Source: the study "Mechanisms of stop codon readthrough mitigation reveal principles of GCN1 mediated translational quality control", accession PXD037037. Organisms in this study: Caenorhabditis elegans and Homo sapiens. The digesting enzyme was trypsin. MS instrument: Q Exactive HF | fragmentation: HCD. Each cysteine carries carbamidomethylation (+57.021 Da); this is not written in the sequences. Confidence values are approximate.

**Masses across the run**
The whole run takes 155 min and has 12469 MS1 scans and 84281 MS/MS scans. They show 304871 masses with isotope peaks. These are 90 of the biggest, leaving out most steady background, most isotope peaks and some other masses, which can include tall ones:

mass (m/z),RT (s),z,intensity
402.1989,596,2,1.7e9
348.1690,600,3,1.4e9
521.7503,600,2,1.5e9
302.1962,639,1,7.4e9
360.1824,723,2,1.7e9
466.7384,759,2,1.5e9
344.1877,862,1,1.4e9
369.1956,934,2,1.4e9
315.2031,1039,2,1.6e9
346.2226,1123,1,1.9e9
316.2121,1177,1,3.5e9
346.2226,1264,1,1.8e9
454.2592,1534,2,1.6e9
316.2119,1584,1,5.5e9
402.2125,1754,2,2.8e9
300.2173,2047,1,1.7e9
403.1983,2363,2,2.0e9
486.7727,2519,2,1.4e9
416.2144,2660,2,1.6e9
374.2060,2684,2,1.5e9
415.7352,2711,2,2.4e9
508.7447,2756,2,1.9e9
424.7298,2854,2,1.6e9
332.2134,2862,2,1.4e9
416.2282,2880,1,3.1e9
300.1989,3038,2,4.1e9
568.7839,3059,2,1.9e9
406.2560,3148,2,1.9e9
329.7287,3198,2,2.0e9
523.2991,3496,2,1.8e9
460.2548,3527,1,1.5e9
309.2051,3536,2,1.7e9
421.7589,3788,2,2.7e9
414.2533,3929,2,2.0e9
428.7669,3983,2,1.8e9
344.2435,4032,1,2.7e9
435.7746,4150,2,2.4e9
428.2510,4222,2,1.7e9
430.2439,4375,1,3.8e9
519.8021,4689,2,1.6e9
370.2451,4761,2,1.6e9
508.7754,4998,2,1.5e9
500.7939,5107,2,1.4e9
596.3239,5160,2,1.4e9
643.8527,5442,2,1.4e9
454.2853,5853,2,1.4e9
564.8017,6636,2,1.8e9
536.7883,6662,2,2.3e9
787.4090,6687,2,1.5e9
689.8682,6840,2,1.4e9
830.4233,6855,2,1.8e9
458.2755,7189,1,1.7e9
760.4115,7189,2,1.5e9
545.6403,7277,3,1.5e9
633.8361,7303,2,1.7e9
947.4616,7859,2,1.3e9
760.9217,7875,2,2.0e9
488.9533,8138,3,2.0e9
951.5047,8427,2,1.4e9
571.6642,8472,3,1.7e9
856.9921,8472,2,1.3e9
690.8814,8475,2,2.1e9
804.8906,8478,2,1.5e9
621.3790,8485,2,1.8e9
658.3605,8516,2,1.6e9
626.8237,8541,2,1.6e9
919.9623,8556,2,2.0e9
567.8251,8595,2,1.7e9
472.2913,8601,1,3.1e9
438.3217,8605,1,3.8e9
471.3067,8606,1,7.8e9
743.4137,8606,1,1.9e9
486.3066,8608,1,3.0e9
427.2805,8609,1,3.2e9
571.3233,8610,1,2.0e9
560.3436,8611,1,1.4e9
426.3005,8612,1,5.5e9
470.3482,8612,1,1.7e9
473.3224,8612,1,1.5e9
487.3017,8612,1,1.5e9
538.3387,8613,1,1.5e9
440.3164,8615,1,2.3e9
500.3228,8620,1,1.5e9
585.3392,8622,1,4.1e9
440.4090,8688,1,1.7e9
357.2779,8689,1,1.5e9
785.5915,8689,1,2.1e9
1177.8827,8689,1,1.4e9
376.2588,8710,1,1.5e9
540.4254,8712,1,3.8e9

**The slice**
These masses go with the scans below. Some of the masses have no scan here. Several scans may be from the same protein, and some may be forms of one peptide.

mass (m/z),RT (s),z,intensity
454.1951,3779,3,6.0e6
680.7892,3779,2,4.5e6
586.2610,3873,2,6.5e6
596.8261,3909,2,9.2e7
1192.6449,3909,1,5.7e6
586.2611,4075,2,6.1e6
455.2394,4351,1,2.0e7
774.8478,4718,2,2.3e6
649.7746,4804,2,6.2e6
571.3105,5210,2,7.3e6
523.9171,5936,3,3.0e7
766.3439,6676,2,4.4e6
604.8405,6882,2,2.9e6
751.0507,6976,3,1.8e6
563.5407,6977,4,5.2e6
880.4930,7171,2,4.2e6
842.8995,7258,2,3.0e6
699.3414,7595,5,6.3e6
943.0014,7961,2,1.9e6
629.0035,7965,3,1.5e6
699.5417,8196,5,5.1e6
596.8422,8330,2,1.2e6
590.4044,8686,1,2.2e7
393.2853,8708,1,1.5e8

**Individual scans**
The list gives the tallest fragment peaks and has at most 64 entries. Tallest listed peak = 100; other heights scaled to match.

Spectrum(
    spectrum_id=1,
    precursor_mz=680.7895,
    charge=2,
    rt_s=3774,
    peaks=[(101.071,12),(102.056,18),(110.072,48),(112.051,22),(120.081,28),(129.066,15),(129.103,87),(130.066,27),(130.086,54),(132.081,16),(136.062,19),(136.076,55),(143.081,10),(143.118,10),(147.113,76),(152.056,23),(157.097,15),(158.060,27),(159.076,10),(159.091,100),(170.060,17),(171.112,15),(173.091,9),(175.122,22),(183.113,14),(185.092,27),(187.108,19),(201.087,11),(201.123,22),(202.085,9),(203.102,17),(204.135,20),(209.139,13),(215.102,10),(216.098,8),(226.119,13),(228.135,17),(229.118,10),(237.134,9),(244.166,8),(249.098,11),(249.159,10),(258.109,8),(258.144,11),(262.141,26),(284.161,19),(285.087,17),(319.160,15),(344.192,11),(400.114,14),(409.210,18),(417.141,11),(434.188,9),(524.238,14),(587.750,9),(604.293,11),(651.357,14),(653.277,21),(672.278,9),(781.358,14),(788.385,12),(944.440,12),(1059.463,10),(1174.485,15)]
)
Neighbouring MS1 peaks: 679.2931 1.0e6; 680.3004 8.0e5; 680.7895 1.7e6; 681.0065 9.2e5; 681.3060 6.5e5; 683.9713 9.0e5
Identified fragments: 147.113 (y1) | 262.141 (y2) | 409.210 (y3) | 524.238 (y4) | 653.277 (y5) | 781.358 (y6) | 944.440 (y7) | 1059.463 (y8) | 1174.485 (y9) | 587.750 (y9^2) | 417.141 (b3) | 129.103 (y1-18) | 130.086 (y1-17) | 672.278 (precursor-17^2) | 102.056 (imm E) | 120.081 (imm F) | 136.076 (imm Y) | 159.091 (imm W)
Candidate: WDDYKEDFDK - 0.99

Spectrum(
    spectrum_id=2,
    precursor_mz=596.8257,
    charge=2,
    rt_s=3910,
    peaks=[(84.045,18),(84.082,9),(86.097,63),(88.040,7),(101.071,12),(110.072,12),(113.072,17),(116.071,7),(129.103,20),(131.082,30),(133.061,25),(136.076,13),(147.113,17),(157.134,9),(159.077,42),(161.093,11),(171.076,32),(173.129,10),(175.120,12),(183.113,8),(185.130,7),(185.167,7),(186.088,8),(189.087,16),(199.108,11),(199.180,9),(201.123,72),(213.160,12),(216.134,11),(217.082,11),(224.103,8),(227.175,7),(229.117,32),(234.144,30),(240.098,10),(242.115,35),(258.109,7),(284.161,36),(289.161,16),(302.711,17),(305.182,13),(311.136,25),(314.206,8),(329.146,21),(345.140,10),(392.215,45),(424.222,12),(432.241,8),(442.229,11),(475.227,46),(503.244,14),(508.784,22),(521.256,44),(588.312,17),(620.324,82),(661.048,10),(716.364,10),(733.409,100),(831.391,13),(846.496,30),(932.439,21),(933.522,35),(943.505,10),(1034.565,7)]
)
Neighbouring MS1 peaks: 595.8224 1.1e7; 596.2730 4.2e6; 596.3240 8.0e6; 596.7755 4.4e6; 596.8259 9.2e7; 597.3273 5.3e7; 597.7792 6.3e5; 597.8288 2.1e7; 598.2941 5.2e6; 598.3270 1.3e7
Identified fragments: 147.113 (y1) | 234.144 (y2) | 305.182 (y3) | 392.215 (y4) | 521.256 (y5) | 620.324 (y6) | 733.409 (y7) | 846.496 (y8) | 933.522 (y9) | 1034.565 (y10) | 159.077 (b2) | 129.103 (y1-18) | 216.134 (y2-18) | 503.244 (y5-18) | 508.784 (y10-18^2) | 242.115 (b3-18) | 329.146 (b4-18) | 442.229 (b5-18) | 131.082 (a2) | 588.312 (precursor-17^2) | 161.093 (internal ST-28) | 171.076 (internal ST-18) | 173.129 (internal SL-28) | 183.113 (internal SL-18) | 185.167 (internal LV-28) | 189.087 (internal ST) | 199.180 (internal LL-28) | 201.123 (internal SL) | 213.160 (internal LV) | 217.082 (internal ES) | 227.175 (internal LL) | 229.117 (internal VE) | 314.206 (internal SLL) | 84.045 (imm E-18) | 84.082 (imm K-17) | 86.097 (imm L/I)
Candidate: ASTSLLVESASK - 0.99

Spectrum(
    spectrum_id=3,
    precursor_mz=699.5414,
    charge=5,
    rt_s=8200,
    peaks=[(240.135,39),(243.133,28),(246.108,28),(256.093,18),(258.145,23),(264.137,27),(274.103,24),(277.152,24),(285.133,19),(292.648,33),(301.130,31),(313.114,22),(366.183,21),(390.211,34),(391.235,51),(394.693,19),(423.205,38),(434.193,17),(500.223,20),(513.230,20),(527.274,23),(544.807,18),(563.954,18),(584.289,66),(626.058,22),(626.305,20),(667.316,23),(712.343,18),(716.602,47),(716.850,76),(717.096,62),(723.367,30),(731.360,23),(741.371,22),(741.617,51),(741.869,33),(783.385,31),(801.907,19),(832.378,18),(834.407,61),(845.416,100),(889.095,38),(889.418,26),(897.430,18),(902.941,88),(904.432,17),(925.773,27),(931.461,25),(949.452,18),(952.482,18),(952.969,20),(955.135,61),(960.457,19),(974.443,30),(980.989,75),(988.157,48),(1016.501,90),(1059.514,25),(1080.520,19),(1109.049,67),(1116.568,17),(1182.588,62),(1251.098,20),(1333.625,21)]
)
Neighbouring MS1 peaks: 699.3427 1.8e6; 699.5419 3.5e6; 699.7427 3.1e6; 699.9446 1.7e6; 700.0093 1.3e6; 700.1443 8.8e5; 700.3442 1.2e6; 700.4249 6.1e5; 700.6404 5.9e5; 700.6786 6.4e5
Identified fragments: 390.211 (y3) | 527.274 (y4) | 264.137 (y4^2) | 584.289 (y5) | 292.648 (y5^2) | 712.343 (y6) | 834.407 (y14^2) | 741.869 (b13^2) | 1333.625 (b23^2) | 889.418 (b23^3)
Candidate: VVSGAYDFMVKVWDPETETCLHTLQGHTNR selected as M+3 - 0.60

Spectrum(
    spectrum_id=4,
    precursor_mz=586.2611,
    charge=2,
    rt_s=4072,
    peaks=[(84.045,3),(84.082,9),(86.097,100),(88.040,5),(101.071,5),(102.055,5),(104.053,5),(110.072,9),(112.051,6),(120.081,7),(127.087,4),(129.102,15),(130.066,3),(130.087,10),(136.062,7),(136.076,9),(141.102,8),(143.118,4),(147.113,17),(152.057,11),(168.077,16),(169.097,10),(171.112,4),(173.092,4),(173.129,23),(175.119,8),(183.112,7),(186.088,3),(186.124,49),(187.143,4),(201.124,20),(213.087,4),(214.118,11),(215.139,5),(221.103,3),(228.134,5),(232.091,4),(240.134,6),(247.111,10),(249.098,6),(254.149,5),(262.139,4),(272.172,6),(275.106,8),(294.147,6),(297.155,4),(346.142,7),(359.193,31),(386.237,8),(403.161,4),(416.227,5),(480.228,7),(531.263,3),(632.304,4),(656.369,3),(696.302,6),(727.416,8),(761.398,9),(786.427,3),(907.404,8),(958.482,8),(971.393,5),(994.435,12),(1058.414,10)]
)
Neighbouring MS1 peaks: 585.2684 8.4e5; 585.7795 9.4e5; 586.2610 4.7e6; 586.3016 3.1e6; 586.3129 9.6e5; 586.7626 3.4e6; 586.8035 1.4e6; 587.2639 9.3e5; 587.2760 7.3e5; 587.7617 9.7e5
Identified fragments: 147.113 (y1) | 294.147 (y2) | 480.228 (y3) | 696.302 (y5) | 971.393 (y8) | 1058.414 (y9) | 201.124 (b2) | 129.102 (y1-18) | 130.087 (y1-17) | 416.227 (y3-64) | 632.304 (y5-64) | 994.435 (y9-64) | 183.112 (b2-18) | 240.134 (b3-18) | 173.129 (a2) | 232.091 (internal SGS) | 403.161 (internal TDW) | 84.082 (imm K-17) | 86.097 (imm L/I) | 88.040 (imm D) | 104.053 (imm M)
Candidate: ISGSMTDWM[Oxidation]K - 0.99

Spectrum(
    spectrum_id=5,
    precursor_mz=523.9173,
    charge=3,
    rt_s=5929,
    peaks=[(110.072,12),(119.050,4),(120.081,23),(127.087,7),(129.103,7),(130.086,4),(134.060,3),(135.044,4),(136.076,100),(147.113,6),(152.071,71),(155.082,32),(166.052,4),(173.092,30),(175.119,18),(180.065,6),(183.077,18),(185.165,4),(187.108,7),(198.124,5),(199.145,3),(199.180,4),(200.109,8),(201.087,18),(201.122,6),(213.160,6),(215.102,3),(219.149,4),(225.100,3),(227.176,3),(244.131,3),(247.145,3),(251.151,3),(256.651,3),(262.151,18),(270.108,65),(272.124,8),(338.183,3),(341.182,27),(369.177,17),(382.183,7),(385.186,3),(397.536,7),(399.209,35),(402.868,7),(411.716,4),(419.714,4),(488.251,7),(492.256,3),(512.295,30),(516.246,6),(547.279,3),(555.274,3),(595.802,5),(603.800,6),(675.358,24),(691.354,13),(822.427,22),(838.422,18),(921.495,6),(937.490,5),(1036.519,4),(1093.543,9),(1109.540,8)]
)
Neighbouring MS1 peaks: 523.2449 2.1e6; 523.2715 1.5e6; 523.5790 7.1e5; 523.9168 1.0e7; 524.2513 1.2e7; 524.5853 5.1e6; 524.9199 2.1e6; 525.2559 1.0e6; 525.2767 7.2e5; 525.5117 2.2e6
Identified fragments: nothing assigned
Candidate: unidentified

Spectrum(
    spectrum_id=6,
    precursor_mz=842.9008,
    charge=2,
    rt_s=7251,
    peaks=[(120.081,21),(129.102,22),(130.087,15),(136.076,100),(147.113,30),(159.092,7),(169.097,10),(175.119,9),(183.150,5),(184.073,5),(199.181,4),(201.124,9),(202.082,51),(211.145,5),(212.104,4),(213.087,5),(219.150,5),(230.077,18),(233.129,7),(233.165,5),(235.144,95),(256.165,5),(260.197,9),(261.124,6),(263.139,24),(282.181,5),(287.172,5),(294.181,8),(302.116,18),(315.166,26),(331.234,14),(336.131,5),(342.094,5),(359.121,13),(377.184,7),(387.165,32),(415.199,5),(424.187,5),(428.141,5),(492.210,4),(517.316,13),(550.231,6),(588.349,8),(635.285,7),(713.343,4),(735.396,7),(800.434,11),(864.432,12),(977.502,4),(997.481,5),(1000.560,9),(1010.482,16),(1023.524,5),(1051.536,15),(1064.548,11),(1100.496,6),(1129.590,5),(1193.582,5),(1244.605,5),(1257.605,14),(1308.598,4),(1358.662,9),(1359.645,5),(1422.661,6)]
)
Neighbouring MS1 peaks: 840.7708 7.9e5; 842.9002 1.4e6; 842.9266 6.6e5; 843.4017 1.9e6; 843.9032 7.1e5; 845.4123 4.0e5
Identified fragments: 147.113 (y1) | 260.197 (y2) | 331.234 (y3) | 517.316 (y4) | 588.349 (y5) | 735.396 (y6) | 864.432 (y7) | 977.502 (y8) | 1064.548 (y9) | 1193.582 (y10) | 1308.598 (y11) | 1422.661 (y12) | 263.139 (b2) | 377.184 (b3) | 492.210 (b4) | 129.102 (y1-18) | 130.087 (y1-17) | 800.434 (y7-64) | 1129.590 (y10-64) | 1358.662 (y12-64) | 235.144 (a2) | 201.124 (internal SI) | 202.082 (internal ND-28) | 230.077 (internal ND) | 359.121 (internal NDE) | 136.076 (imm Y) | 159.092 (imm W)
Candidate: YVNDESIEM[Oxidation]AWAIK - 0.99

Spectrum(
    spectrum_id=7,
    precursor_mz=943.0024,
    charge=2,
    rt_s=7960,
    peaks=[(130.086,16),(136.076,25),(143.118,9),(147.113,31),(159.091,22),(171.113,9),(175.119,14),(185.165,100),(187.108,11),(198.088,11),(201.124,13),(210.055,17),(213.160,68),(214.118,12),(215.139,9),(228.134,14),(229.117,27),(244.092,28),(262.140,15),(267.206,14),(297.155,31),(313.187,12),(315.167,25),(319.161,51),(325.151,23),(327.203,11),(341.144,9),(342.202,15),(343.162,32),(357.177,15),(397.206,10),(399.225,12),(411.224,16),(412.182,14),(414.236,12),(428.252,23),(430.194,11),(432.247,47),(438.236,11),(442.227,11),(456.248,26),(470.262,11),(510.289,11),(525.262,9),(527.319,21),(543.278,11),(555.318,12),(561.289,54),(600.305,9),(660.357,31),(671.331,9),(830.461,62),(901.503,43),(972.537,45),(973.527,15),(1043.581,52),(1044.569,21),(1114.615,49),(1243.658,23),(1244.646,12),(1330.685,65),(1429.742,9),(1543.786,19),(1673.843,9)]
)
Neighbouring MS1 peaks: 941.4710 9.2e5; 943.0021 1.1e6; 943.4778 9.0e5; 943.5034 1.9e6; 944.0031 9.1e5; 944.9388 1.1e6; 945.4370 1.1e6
Identified fragments: 147.113 (y1) | 262.140 (y2) | 319.161 (y3) | 432.247 (y4) | 561.289 (y5) | 660.357 (y6) | 830.461 (y8) | 901.503 (y9) | 972.537 (y10) | 1043.581 (y11) | 1114.615 (y12) | 1243.658 (y13) | 1330.685 (y14) | 1429.742 (y15) | 1543.786 (y17) | 213.160 (b2) | 342.202 (b3) | 399.225 (b4) | 456.248 (b5) | 555.318 (b6) | 130.086 (y1-17) | 414.236 (y4-18) | 543.278 (y5-18) | 438.236 (b5-18) | 185.165 (a2) | 428.252 (a5) | 527.319 (a6) | 143.118 (internal GL-28) | 171.113 (internal GL) | 187.108 (internal VS) | 201.124 (internal VE-28) | 214.118 (internal GGV) | 229.117 (internal VE) | 244.092 (internal EGG) | 313.187 (internal AAGL) | 343.162 (internal VEGG)
Candidate: LVEGGVSEAAAAGLVEIGDK - 0.99

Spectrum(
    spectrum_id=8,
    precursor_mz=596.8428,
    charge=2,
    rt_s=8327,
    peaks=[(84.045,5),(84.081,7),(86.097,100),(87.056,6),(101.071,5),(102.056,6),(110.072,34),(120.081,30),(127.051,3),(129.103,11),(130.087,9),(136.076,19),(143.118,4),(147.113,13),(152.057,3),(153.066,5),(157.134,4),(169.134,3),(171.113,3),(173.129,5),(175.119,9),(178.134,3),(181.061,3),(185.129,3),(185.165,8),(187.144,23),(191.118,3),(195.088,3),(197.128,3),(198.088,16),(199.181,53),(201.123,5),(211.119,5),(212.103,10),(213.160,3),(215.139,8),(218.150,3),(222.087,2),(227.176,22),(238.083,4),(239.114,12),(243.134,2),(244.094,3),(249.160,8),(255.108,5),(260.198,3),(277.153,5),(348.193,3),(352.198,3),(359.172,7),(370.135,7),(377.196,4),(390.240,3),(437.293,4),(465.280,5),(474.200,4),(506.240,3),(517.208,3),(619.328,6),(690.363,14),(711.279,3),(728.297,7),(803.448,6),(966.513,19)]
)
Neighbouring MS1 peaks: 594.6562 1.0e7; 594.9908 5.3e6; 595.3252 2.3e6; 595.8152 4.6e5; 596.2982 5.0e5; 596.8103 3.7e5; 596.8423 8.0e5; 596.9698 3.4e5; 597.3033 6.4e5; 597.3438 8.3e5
Identified fragments: 175.119 (y1) | 377.196 (y3) | 506.240 (y4) | 619.328 (y5) | 690.363 (y6) | 803.448 (y7) | 966.513 (y8) | 227.176 (b2) | 390.240 (b3) | 199.181 (a2) | 157.134 (internal LA-28) | 185.129 (internal LA) | 215.139 (internal IE-28) | 243.134 (internal IE) | 249.160 (internal IY-28) | 277.153 (internal IY) | 348.193 (internal YLA) | 84.045 (imm E-18) | 86.097 (imm L/I) | 102.056 (imm E) | 136.076 (imm Y)
Candidate: IIYLAIEMAR - 0.99

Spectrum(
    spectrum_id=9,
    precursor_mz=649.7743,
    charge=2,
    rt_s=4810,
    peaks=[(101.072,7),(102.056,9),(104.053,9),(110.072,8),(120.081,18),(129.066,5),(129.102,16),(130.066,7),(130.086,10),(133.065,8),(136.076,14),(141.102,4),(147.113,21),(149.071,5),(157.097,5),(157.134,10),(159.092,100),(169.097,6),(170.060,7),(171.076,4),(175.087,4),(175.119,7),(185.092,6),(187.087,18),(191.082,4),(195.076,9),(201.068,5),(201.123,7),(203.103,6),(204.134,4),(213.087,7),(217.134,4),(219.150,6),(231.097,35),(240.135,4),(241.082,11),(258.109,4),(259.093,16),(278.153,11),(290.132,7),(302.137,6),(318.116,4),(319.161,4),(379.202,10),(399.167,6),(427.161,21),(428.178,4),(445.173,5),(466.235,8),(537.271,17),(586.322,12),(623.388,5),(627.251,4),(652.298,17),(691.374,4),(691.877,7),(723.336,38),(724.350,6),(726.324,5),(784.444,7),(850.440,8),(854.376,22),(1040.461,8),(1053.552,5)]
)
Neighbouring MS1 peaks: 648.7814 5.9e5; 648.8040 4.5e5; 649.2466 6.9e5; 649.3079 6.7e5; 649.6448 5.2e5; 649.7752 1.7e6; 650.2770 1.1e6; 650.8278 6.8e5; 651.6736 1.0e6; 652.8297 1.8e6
Identified fragments: 147.113 (y1) | 278.153 (y2) | 379.202 (y3) | 466.235 (y4) | 537.271 (y5) | 652.298 (y6) | 723.336 (y7) | 854.376 (y8) | 1040.461 (y9) | 259.093 (b2) | 445.173 (b3) | 129.102 (y1-18) | 130.086 (y1-17) | 241.082 (b2-18) | 427.161 (b3-18) | 102.056 (a1) | 231.097 (a2) | 258.109 (internal ADA) | 104.053 (imm M) | 159.092 (imm W)
Candidate: EEWMADASTMK - 0.99

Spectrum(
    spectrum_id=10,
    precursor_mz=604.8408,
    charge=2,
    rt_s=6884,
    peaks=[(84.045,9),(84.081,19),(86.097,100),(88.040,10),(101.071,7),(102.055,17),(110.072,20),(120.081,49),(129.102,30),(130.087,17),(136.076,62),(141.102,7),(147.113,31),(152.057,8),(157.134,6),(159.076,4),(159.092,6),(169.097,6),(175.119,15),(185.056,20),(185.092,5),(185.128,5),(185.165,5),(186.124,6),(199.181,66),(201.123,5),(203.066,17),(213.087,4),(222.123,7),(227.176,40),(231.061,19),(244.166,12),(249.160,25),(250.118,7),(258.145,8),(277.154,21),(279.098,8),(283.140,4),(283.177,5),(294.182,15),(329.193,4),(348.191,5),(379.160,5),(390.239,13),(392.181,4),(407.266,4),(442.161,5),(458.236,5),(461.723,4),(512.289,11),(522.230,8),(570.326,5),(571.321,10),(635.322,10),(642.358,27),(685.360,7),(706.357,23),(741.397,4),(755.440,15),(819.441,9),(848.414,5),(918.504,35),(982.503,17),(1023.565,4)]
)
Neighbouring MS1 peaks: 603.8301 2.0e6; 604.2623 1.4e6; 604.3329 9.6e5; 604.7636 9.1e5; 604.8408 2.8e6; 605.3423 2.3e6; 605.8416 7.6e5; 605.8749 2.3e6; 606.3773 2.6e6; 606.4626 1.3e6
Compared with scan 8, the neutral mass is about 16.00 Da heavier. Shared peaks include scan 8's b2, b3 and y1. Moved by the same mass: scan 8's y4 to 522.230, y5 to 635.322, y6 to 706.357, y7 to 819.441, y8 to 982.503.
Identified fragments: 175.119 (y1) | 522.230 (y4) | 635.322 (y5) | 706.357 (y6) | 819.441 (y7) | 982.503 (y8) | 227.176 (b2) | 390.239 (b3) | 329.193 (y3-64) | 458.236 (y4-64) | 571.321 (y5-64) | 642.358 (y6-64) | 755.440 (y7-64) | 918.504 (y8-64) | 199.181 (a2) | 348.191 (internal YLA) | 84.045 (imm E-18) | 86.097 (imm L/I) | 102.055 (imm E) | 136.076 (imm Y)
Candidate: IIYLAIEM[Oxidation]AR - 0.99

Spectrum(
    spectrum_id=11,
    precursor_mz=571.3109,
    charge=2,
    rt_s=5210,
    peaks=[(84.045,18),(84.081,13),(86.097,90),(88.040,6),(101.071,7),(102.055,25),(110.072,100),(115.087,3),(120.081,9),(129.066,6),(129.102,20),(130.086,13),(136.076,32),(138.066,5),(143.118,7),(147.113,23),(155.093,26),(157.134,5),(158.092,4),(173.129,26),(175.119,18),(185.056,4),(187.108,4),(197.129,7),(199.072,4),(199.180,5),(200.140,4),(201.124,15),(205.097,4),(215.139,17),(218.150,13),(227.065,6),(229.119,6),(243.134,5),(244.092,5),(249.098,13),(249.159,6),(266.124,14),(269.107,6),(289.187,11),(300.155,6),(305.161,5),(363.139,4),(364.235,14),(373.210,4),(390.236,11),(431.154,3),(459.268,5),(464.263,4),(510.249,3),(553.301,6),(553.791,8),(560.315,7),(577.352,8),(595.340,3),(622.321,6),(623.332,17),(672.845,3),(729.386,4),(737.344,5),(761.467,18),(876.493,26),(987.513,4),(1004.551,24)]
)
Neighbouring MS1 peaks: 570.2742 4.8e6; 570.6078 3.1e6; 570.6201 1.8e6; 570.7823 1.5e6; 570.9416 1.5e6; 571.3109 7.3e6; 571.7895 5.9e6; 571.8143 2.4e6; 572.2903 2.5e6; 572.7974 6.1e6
Identified fragments: 175.119 (y1) | 464.263 (y4) | 761.467 (y7) | 876.493 (y8) | 1004.551 (y9) | 266.124 (b2) | 158.092 (y1-17) | 305.161 (y2-17) | 560.315 (y5-17) | 249.098 (b2-17) | 363.139 (b3-18) | 244.092 (internal QD) | 300.155 (internal DAI) | 84.045 (imm Q-17) | 86.097 (imm L/I) | 88.040 (imm D) | 101.071 (imm Q) | 110.072 (imm H) | 120.081 (imm F)
Candidate: HQDAILAAFR - 0.99

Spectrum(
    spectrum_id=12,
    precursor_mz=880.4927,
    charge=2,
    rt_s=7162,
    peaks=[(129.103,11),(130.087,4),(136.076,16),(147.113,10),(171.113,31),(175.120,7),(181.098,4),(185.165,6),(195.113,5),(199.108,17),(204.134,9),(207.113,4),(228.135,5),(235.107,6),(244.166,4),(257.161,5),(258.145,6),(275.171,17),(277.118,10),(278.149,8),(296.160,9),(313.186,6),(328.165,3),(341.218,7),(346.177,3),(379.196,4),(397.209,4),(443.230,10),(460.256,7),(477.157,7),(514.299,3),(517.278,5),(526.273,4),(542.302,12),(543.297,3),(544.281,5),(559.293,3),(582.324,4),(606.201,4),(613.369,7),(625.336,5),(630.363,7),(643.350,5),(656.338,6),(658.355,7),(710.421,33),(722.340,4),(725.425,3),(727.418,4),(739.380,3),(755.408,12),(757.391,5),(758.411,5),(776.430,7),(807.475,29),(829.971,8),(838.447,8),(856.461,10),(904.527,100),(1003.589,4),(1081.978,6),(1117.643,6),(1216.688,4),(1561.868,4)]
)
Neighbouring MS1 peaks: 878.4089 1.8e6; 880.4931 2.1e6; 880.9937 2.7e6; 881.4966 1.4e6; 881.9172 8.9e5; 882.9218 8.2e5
Identified fragments: 147.113 (y1) | 275.171 (y2) | 613.369 (y6) | 710.421 (y7) | 807.475 (y8) | 904.527 (y9) | 1003.589 (y10) | 1117.643 (y11) | 1216.688 (y12) | 1561.868 (y15) | 829.971 (y16^2) | 199.108 (b2) | 296.160 (b3) | 397.209 (b4) | 544.281 (b5) | 643.350 (b6) | 757.391 (b7) | 856.461 (b8) | 129.103 (y1-18) | 130.087 (y1-17) | 257.161 (y2-18) | 258.145 (y2-17) | 181.098 (b2-18) | 278.149 (b3-18) | 379.196 (b4-18) | 526.273 (b5-18) | 625.336 (b6-18) | 739.380 (b7-18) | 838.447 (b8-18) | 171.113 (a2) | 195.113 (internal PP) | 313.186 (internal VNV) | 328.165 (internal PTF-18) | 346.177 (internal PTF) | 443.230 (internal PPTF) | 460.256 (internal FVNV) | 517.278 (internal PPPPAG) | 542.302 (internal PPTFV) | 559.293 (internal PTFVN) | 656.338 (internal PPTFVN) | 658.355 (internal PTFVNV)
Candidate: TPPTFVNVPPPPAGIQK - 0.99

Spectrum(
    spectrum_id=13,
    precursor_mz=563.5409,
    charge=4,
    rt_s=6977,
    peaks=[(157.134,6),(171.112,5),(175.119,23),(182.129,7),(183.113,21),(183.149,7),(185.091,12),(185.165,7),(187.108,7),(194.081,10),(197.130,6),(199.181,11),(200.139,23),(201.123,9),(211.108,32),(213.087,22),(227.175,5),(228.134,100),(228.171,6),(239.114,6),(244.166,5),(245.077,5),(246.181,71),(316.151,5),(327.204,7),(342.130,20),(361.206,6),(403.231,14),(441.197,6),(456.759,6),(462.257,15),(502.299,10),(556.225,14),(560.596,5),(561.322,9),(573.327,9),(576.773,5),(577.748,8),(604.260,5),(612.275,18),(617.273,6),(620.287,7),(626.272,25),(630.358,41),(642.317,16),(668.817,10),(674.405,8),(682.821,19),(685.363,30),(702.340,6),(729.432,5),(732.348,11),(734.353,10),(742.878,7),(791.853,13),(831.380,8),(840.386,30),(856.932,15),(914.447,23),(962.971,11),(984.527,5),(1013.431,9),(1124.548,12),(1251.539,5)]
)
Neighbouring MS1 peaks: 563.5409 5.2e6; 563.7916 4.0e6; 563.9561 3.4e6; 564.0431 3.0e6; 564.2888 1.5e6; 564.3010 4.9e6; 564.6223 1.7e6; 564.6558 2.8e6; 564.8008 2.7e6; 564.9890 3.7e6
Identified fragments: 246.181 (y2) | 361.206 (y3) | 462.257 (y4) | 561.322 (y5) | 674.405 (y6) | 456.759 (y8^2) | 685.363 (y11^2) | 742.878 (y12^2) | 856.932 (y14^2) | 914.447 (y15^2) | 962.971 (y16^2) | 642.317 (y16^3) | 228.134 (b2) | 327.204 (b3) | 702.340 (b18^3) | 228.171 (y2-18) | 211.108 (b2-17) | 200.139 (a2) | 183.113 (internal VT-18) | 185.091 (internal PD-28) | 197.130 (internal VP) | 201.123 (internal VT) | 213.087 (internal PD) | 239.114 (internal TH) | 245.077 (internal DE) | 316.151 (internal VTD) | 342.130 (internal PDE) | 441.197 (internal VPDE) | 556.225 (internal PDEVD)
Candidate: VQVPDEVDWRDTHLVTDVK - 0.99

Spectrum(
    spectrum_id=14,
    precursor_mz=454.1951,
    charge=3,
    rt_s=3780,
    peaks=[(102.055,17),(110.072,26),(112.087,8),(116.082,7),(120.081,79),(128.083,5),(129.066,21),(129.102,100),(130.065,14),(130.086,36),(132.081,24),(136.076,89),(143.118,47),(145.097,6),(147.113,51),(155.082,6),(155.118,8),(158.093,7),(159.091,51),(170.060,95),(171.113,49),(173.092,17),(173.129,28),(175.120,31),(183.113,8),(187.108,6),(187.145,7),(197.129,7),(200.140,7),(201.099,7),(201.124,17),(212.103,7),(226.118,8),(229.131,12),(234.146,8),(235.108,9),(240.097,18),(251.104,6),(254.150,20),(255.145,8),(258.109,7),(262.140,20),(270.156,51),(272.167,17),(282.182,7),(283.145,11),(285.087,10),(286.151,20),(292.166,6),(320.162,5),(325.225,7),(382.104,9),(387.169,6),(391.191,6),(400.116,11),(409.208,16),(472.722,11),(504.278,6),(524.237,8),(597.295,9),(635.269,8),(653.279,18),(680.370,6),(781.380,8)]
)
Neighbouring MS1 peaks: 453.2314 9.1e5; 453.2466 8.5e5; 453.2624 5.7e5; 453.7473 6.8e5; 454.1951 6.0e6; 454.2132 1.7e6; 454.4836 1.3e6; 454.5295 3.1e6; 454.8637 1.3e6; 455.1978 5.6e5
The same neutral mass as scan 1, in a different charge state and at about the same time. The peaks in common include scan 1's y1, y2, y3, y4 and y5.
Identified fragments: 147.113 (y1) | 262.140 (y2) | 409.208 (y3) | 524.237 (y4) | 653.279 (y5) | 781.380 (y6) | 391.191 (y6^2) | 472.722 (y7^2) | 129.102 (y1-18) | 130.086 (y1-17) | 635.269 (y5-18) | 102.055 (imm E) | 120.081 (imm F) | 136.076 (imm Y) | 159.091 (imm W)
Candidate: WDDYKEDFDK - 0.99

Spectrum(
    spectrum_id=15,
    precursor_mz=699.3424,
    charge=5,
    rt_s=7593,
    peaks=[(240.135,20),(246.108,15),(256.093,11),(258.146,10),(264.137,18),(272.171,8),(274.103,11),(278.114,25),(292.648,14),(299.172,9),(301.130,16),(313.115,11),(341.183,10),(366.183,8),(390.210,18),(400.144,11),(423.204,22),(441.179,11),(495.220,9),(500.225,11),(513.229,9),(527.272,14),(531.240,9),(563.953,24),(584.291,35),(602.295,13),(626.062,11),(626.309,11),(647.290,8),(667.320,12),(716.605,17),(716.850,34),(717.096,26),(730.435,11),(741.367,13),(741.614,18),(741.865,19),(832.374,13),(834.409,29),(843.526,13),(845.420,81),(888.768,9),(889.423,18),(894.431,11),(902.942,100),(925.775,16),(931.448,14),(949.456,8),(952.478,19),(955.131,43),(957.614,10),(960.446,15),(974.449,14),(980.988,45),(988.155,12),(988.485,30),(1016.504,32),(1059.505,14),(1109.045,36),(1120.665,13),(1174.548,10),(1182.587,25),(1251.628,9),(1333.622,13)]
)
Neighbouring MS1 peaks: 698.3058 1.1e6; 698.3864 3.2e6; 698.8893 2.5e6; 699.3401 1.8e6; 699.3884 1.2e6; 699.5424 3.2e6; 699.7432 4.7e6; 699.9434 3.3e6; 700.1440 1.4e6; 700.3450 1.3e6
Identified fragments: 390.210 (y3) | 527.272 (y4) | 264.137 (y4^2) | 584.291 (y5) | 292.648 (y5^2) | 834.409 (y14^2) | 741.865 (b13^2) | 1333.622 (b23^2) | 889.423 (b23^3)
Candidate: VVSGAYDFMVKVWDPETETCLHTLQGHTNR selected as M+2 - 0.40

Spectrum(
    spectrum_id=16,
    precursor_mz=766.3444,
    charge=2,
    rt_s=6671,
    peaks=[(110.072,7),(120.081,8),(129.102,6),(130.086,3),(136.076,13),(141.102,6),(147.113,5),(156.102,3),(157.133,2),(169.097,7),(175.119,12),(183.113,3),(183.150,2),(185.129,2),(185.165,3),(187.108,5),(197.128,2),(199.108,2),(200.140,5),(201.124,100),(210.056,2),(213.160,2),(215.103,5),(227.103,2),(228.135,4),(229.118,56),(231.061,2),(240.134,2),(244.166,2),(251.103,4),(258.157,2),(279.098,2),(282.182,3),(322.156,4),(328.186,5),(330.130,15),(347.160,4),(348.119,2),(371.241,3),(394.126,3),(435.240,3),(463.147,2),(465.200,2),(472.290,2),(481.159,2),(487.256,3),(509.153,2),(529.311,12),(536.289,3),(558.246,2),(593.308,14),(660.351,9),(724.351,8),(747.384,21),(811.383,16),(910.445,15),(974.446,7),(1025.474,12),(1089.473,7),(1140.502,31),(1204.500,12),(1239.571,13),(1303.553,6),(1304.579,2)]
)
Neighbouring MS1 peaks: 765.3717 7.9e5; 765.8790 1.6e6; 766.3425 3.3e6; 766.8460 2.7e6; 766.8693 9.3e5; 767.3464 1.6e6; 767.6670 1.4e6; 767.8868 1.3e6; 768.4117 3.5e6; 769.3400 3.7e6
Identified fragments: 175.119 (y1) | 322.156 (y2) | 435.240 (y3) | 536.289 (y4) | 593.308 (y5) | 724.351 (y6) | 811.383 (y7) | 974.446 (y8) | 1089.473 (y9) | 1204.500 (y10) | 229.118 (b2) | 328.186 (b3) | 558.246 (b5) | 258.157 (y2-64) | 371.241 (y3-64) | 472.290 (y4-64) | 529.311 (y5-64) | 660.351 (y6-64) | 747.384 (y7-64) | 910.445 (y8-64) | 1025.474 (y9-64) | 1140.502 (y10-64) | 1239.571 (y11-64) | 201.124 (a2) | 185.165 (internal IV-28) | 187.108 (internal VD-28) | 213.160 (internal IV) | 215.103 (internal VD) | 231.061 (internal DD) | 251.103 (internal YS) | 279.098 (internal DY) | 330.130 (internal VDD) | 394.126 (internal DDY) | 481.159 (internal DDYS) | 136.076 (imm Y)
Candidate: DIVDDYSMGTLM[Oxidation]R - 0.99

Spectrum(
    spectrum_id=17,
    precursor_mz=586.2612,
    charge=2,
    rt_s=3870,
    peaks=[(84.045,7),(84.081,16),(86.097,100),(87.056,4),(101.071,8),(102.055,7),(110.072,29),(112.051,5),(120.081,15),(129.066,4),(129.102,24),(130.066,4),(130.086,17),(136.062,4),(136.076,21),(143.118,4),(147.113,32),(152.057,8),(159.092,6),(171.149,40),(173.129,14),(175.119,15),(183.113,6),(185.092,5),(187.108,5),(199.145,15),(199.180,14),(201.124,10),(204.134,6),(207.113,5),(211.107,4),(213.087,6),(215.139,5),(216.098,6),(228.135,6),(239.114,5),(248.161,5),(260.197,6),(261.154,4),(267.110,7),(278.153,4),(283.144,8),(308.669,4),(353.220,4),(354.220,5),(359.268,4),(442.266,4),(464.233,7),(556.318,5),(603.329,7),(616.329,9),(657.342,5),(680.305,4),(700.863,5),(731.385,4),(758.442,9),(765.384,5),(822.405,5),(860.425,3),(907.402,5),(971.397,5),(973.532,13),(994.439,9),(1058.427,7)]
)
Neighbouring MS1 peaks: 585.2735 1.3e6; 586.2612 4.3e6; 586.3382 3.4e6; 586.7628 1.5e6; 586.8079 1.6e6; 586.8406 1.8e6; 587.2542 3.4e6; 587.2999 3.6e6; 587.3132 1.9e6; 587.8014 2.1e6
Same precursor as scan 4, but 3 min earlier. A modification may sit on another residue here, which would move the fragments between the two sites. Recurring here: that scan's b2, y1, y8 and y9.
Identified fragments: 147.113 (y1) | 278.153 (y2) | 464.233 (y3) | 680.305 (y5) | 971.397 (y8) | 1058.427 (y9) | 201.124 (b2) | 129.102 (y1-18) | 130.086 (y1-17) | 907.402 (y8-64) | 183.113 (b2-18) | 173.129 (a2) | 84.081 (imm K-17) | 86.097 (imm L/I) | 159.092 (imm W)
Candidate: ISGSM[Oxidation]TDWMK - 0.99

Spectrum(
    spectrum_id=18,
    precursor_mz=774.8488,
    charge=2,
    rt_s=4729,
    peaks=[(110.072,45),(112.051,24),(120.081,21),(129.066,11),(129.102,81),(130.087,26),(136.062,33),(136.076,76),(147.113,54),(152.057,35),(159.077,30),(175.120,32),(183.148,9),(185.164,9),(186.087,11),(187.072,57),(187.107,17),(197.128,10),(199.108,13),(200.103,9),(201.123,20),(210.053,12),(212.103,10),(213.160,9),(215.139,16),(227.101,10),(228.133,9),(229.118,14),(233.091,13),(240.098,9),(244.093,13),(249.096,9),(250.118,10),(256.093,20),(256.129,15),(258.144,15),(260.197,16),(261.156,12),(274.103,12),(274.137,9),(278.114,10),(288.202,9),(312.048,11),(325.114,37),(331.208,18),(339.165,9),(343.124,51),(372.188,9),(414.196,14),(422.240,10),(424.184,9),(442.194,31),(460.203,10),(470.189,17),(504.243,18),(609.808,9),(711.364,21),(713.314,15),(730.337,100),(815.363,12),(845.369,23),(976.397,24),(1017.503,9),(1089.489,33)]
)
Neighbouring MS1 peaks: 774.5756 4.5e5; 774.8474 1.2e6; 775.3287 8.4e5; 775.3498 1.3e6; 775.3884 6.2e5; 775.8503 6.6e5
Identified fragments: 147.113 (y1) | 261.156 (y2) | 504.243 (y4) | 730.337 (y6) | 845.369 (y7) | 976.397 (y8) | 1089.489 (y9) | 187.072 (b2) | 274.103 (b3) | 460.203 (b5) | 129.102 (y1-18) | 130.087 (y1-17) | 372.188 (y3-18) | 713.314 (y6-17) | 256.093 (b3-18) | 343.124 (b4-18) | 442.194 (b5-18) | 159.077 (a2) | 256.129 (internal SSV-18) | 274.137 (internal SSV) | 470.189 (internal PENE)
Candidate: DASSVLMDPENENK - 0.99

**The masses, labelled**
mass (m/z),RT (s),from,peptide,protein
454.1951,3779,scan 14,WDDYKEDFDK,cpl-1
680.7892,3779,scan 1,WDDYKEDFDK,cpl-1
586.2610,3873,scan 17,ISGSM[Oxidation]TDWMK,Y92H12BR.3
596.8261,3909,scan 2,ASTSLLVESASK,Y92H12BR.3
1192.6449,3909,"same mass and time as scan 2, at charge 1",ASTSLLVESASK,Y92H12BR.3
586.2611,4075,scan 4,ISGSMTDWM[Oxidation]K,Y92H12BR.3
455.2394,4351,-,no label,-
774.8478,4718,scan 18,DASSVLMDPENENK,Wsv008 (Q9XVX7)
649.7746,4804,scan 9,EEWMADASTMK,Y92H12BR.3
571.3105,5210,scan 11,HQDAILAAFR,Polysaccharide biosynthesis domain-containing protein (Q9XWK2)
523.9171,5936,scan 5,no label,-
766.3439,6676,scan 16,DIVDDYSMGTLM[Oxidation]R,Polysaccharide biosynthesis domain-containing protein (Q9XWK2)
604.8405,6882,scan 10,IIYLAIEM[Oxidation]AR,Polysaccharide biosynthesis domain-containing protein (Q9XWK2)
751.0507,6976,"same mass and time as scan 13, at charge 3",VQVPDEVDWRDTHLVTDVK,cpl-1
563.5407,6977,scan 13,VQVPDEVDWRDTHLVTDVK,cpl-1
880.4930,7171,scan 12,TPPTFVNVPPPPAGIQK,Wsv008 (Q9XVX7)
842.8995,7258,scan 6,YVNDESIEM[Oxidation]AWAIK,Polysaccharide biosynthesis domain-containing protein (Q9XWK2)
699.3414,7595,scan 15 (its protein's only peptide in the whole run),VVSGAYDFMVKVWDPETETCLHTLQGHTNR selected as M+2 (only a guess),"FBXW7 (or a close relative), if the peptide is right (rests on one peptide)"
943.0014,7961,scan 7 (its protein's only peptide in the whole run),LVEGGVSEAAAAGLVEIGDK,spig-1 (rests on one peptide)
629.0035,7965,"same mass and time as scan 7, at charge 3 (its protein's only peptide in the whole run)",LVEGGVSEAAAAGLVEIGDK,spig-1 (rests on one peptide)
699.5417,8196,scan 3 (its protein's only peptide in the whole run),VVSGAYDFMVKVWDPETETCLHTLQGHTNR selected as M+3 (uncertain),"FBXW7 (or a close relative), if the peptide is right (rests on one peptide)"
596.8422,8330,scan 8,IIYLAIEMAR,Polysaccharide biosynthesis domain-containing protein (Q9XWK2)
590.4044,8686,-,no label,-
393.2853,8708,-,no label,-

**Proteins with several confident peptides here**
- Scans 1, 13 and 14: 2 peptides of Cathepsin L-like (cpl-1, O45734). These scans cover residues 32-41 and 118-136 of its 337 residues.
- Scans 2, 4, 9 and 17: 3 peptides of Uncharacterized protein Y92H12BR.3 (Y92H12BR.3, Q9BPN8). These scans cover residues 50-71 and 572-582 of its 637 residues.
- Scans 6, 8, 10, 11 and 16: 4 peptides of Polysaccharide biosynthesis domain-containing protein (CELE_Y54E5A.5, Q9XWK2). These scans cover residues 10-23, 48-57, 91-103 and 121-130 of its 153 residues.
- Scans 12 and 18: 2 peptides of Wsv008 (CELE_K03H1.12, Q9XVX7). These scans cover residues 35-51 and 70-83 of its 132 residues.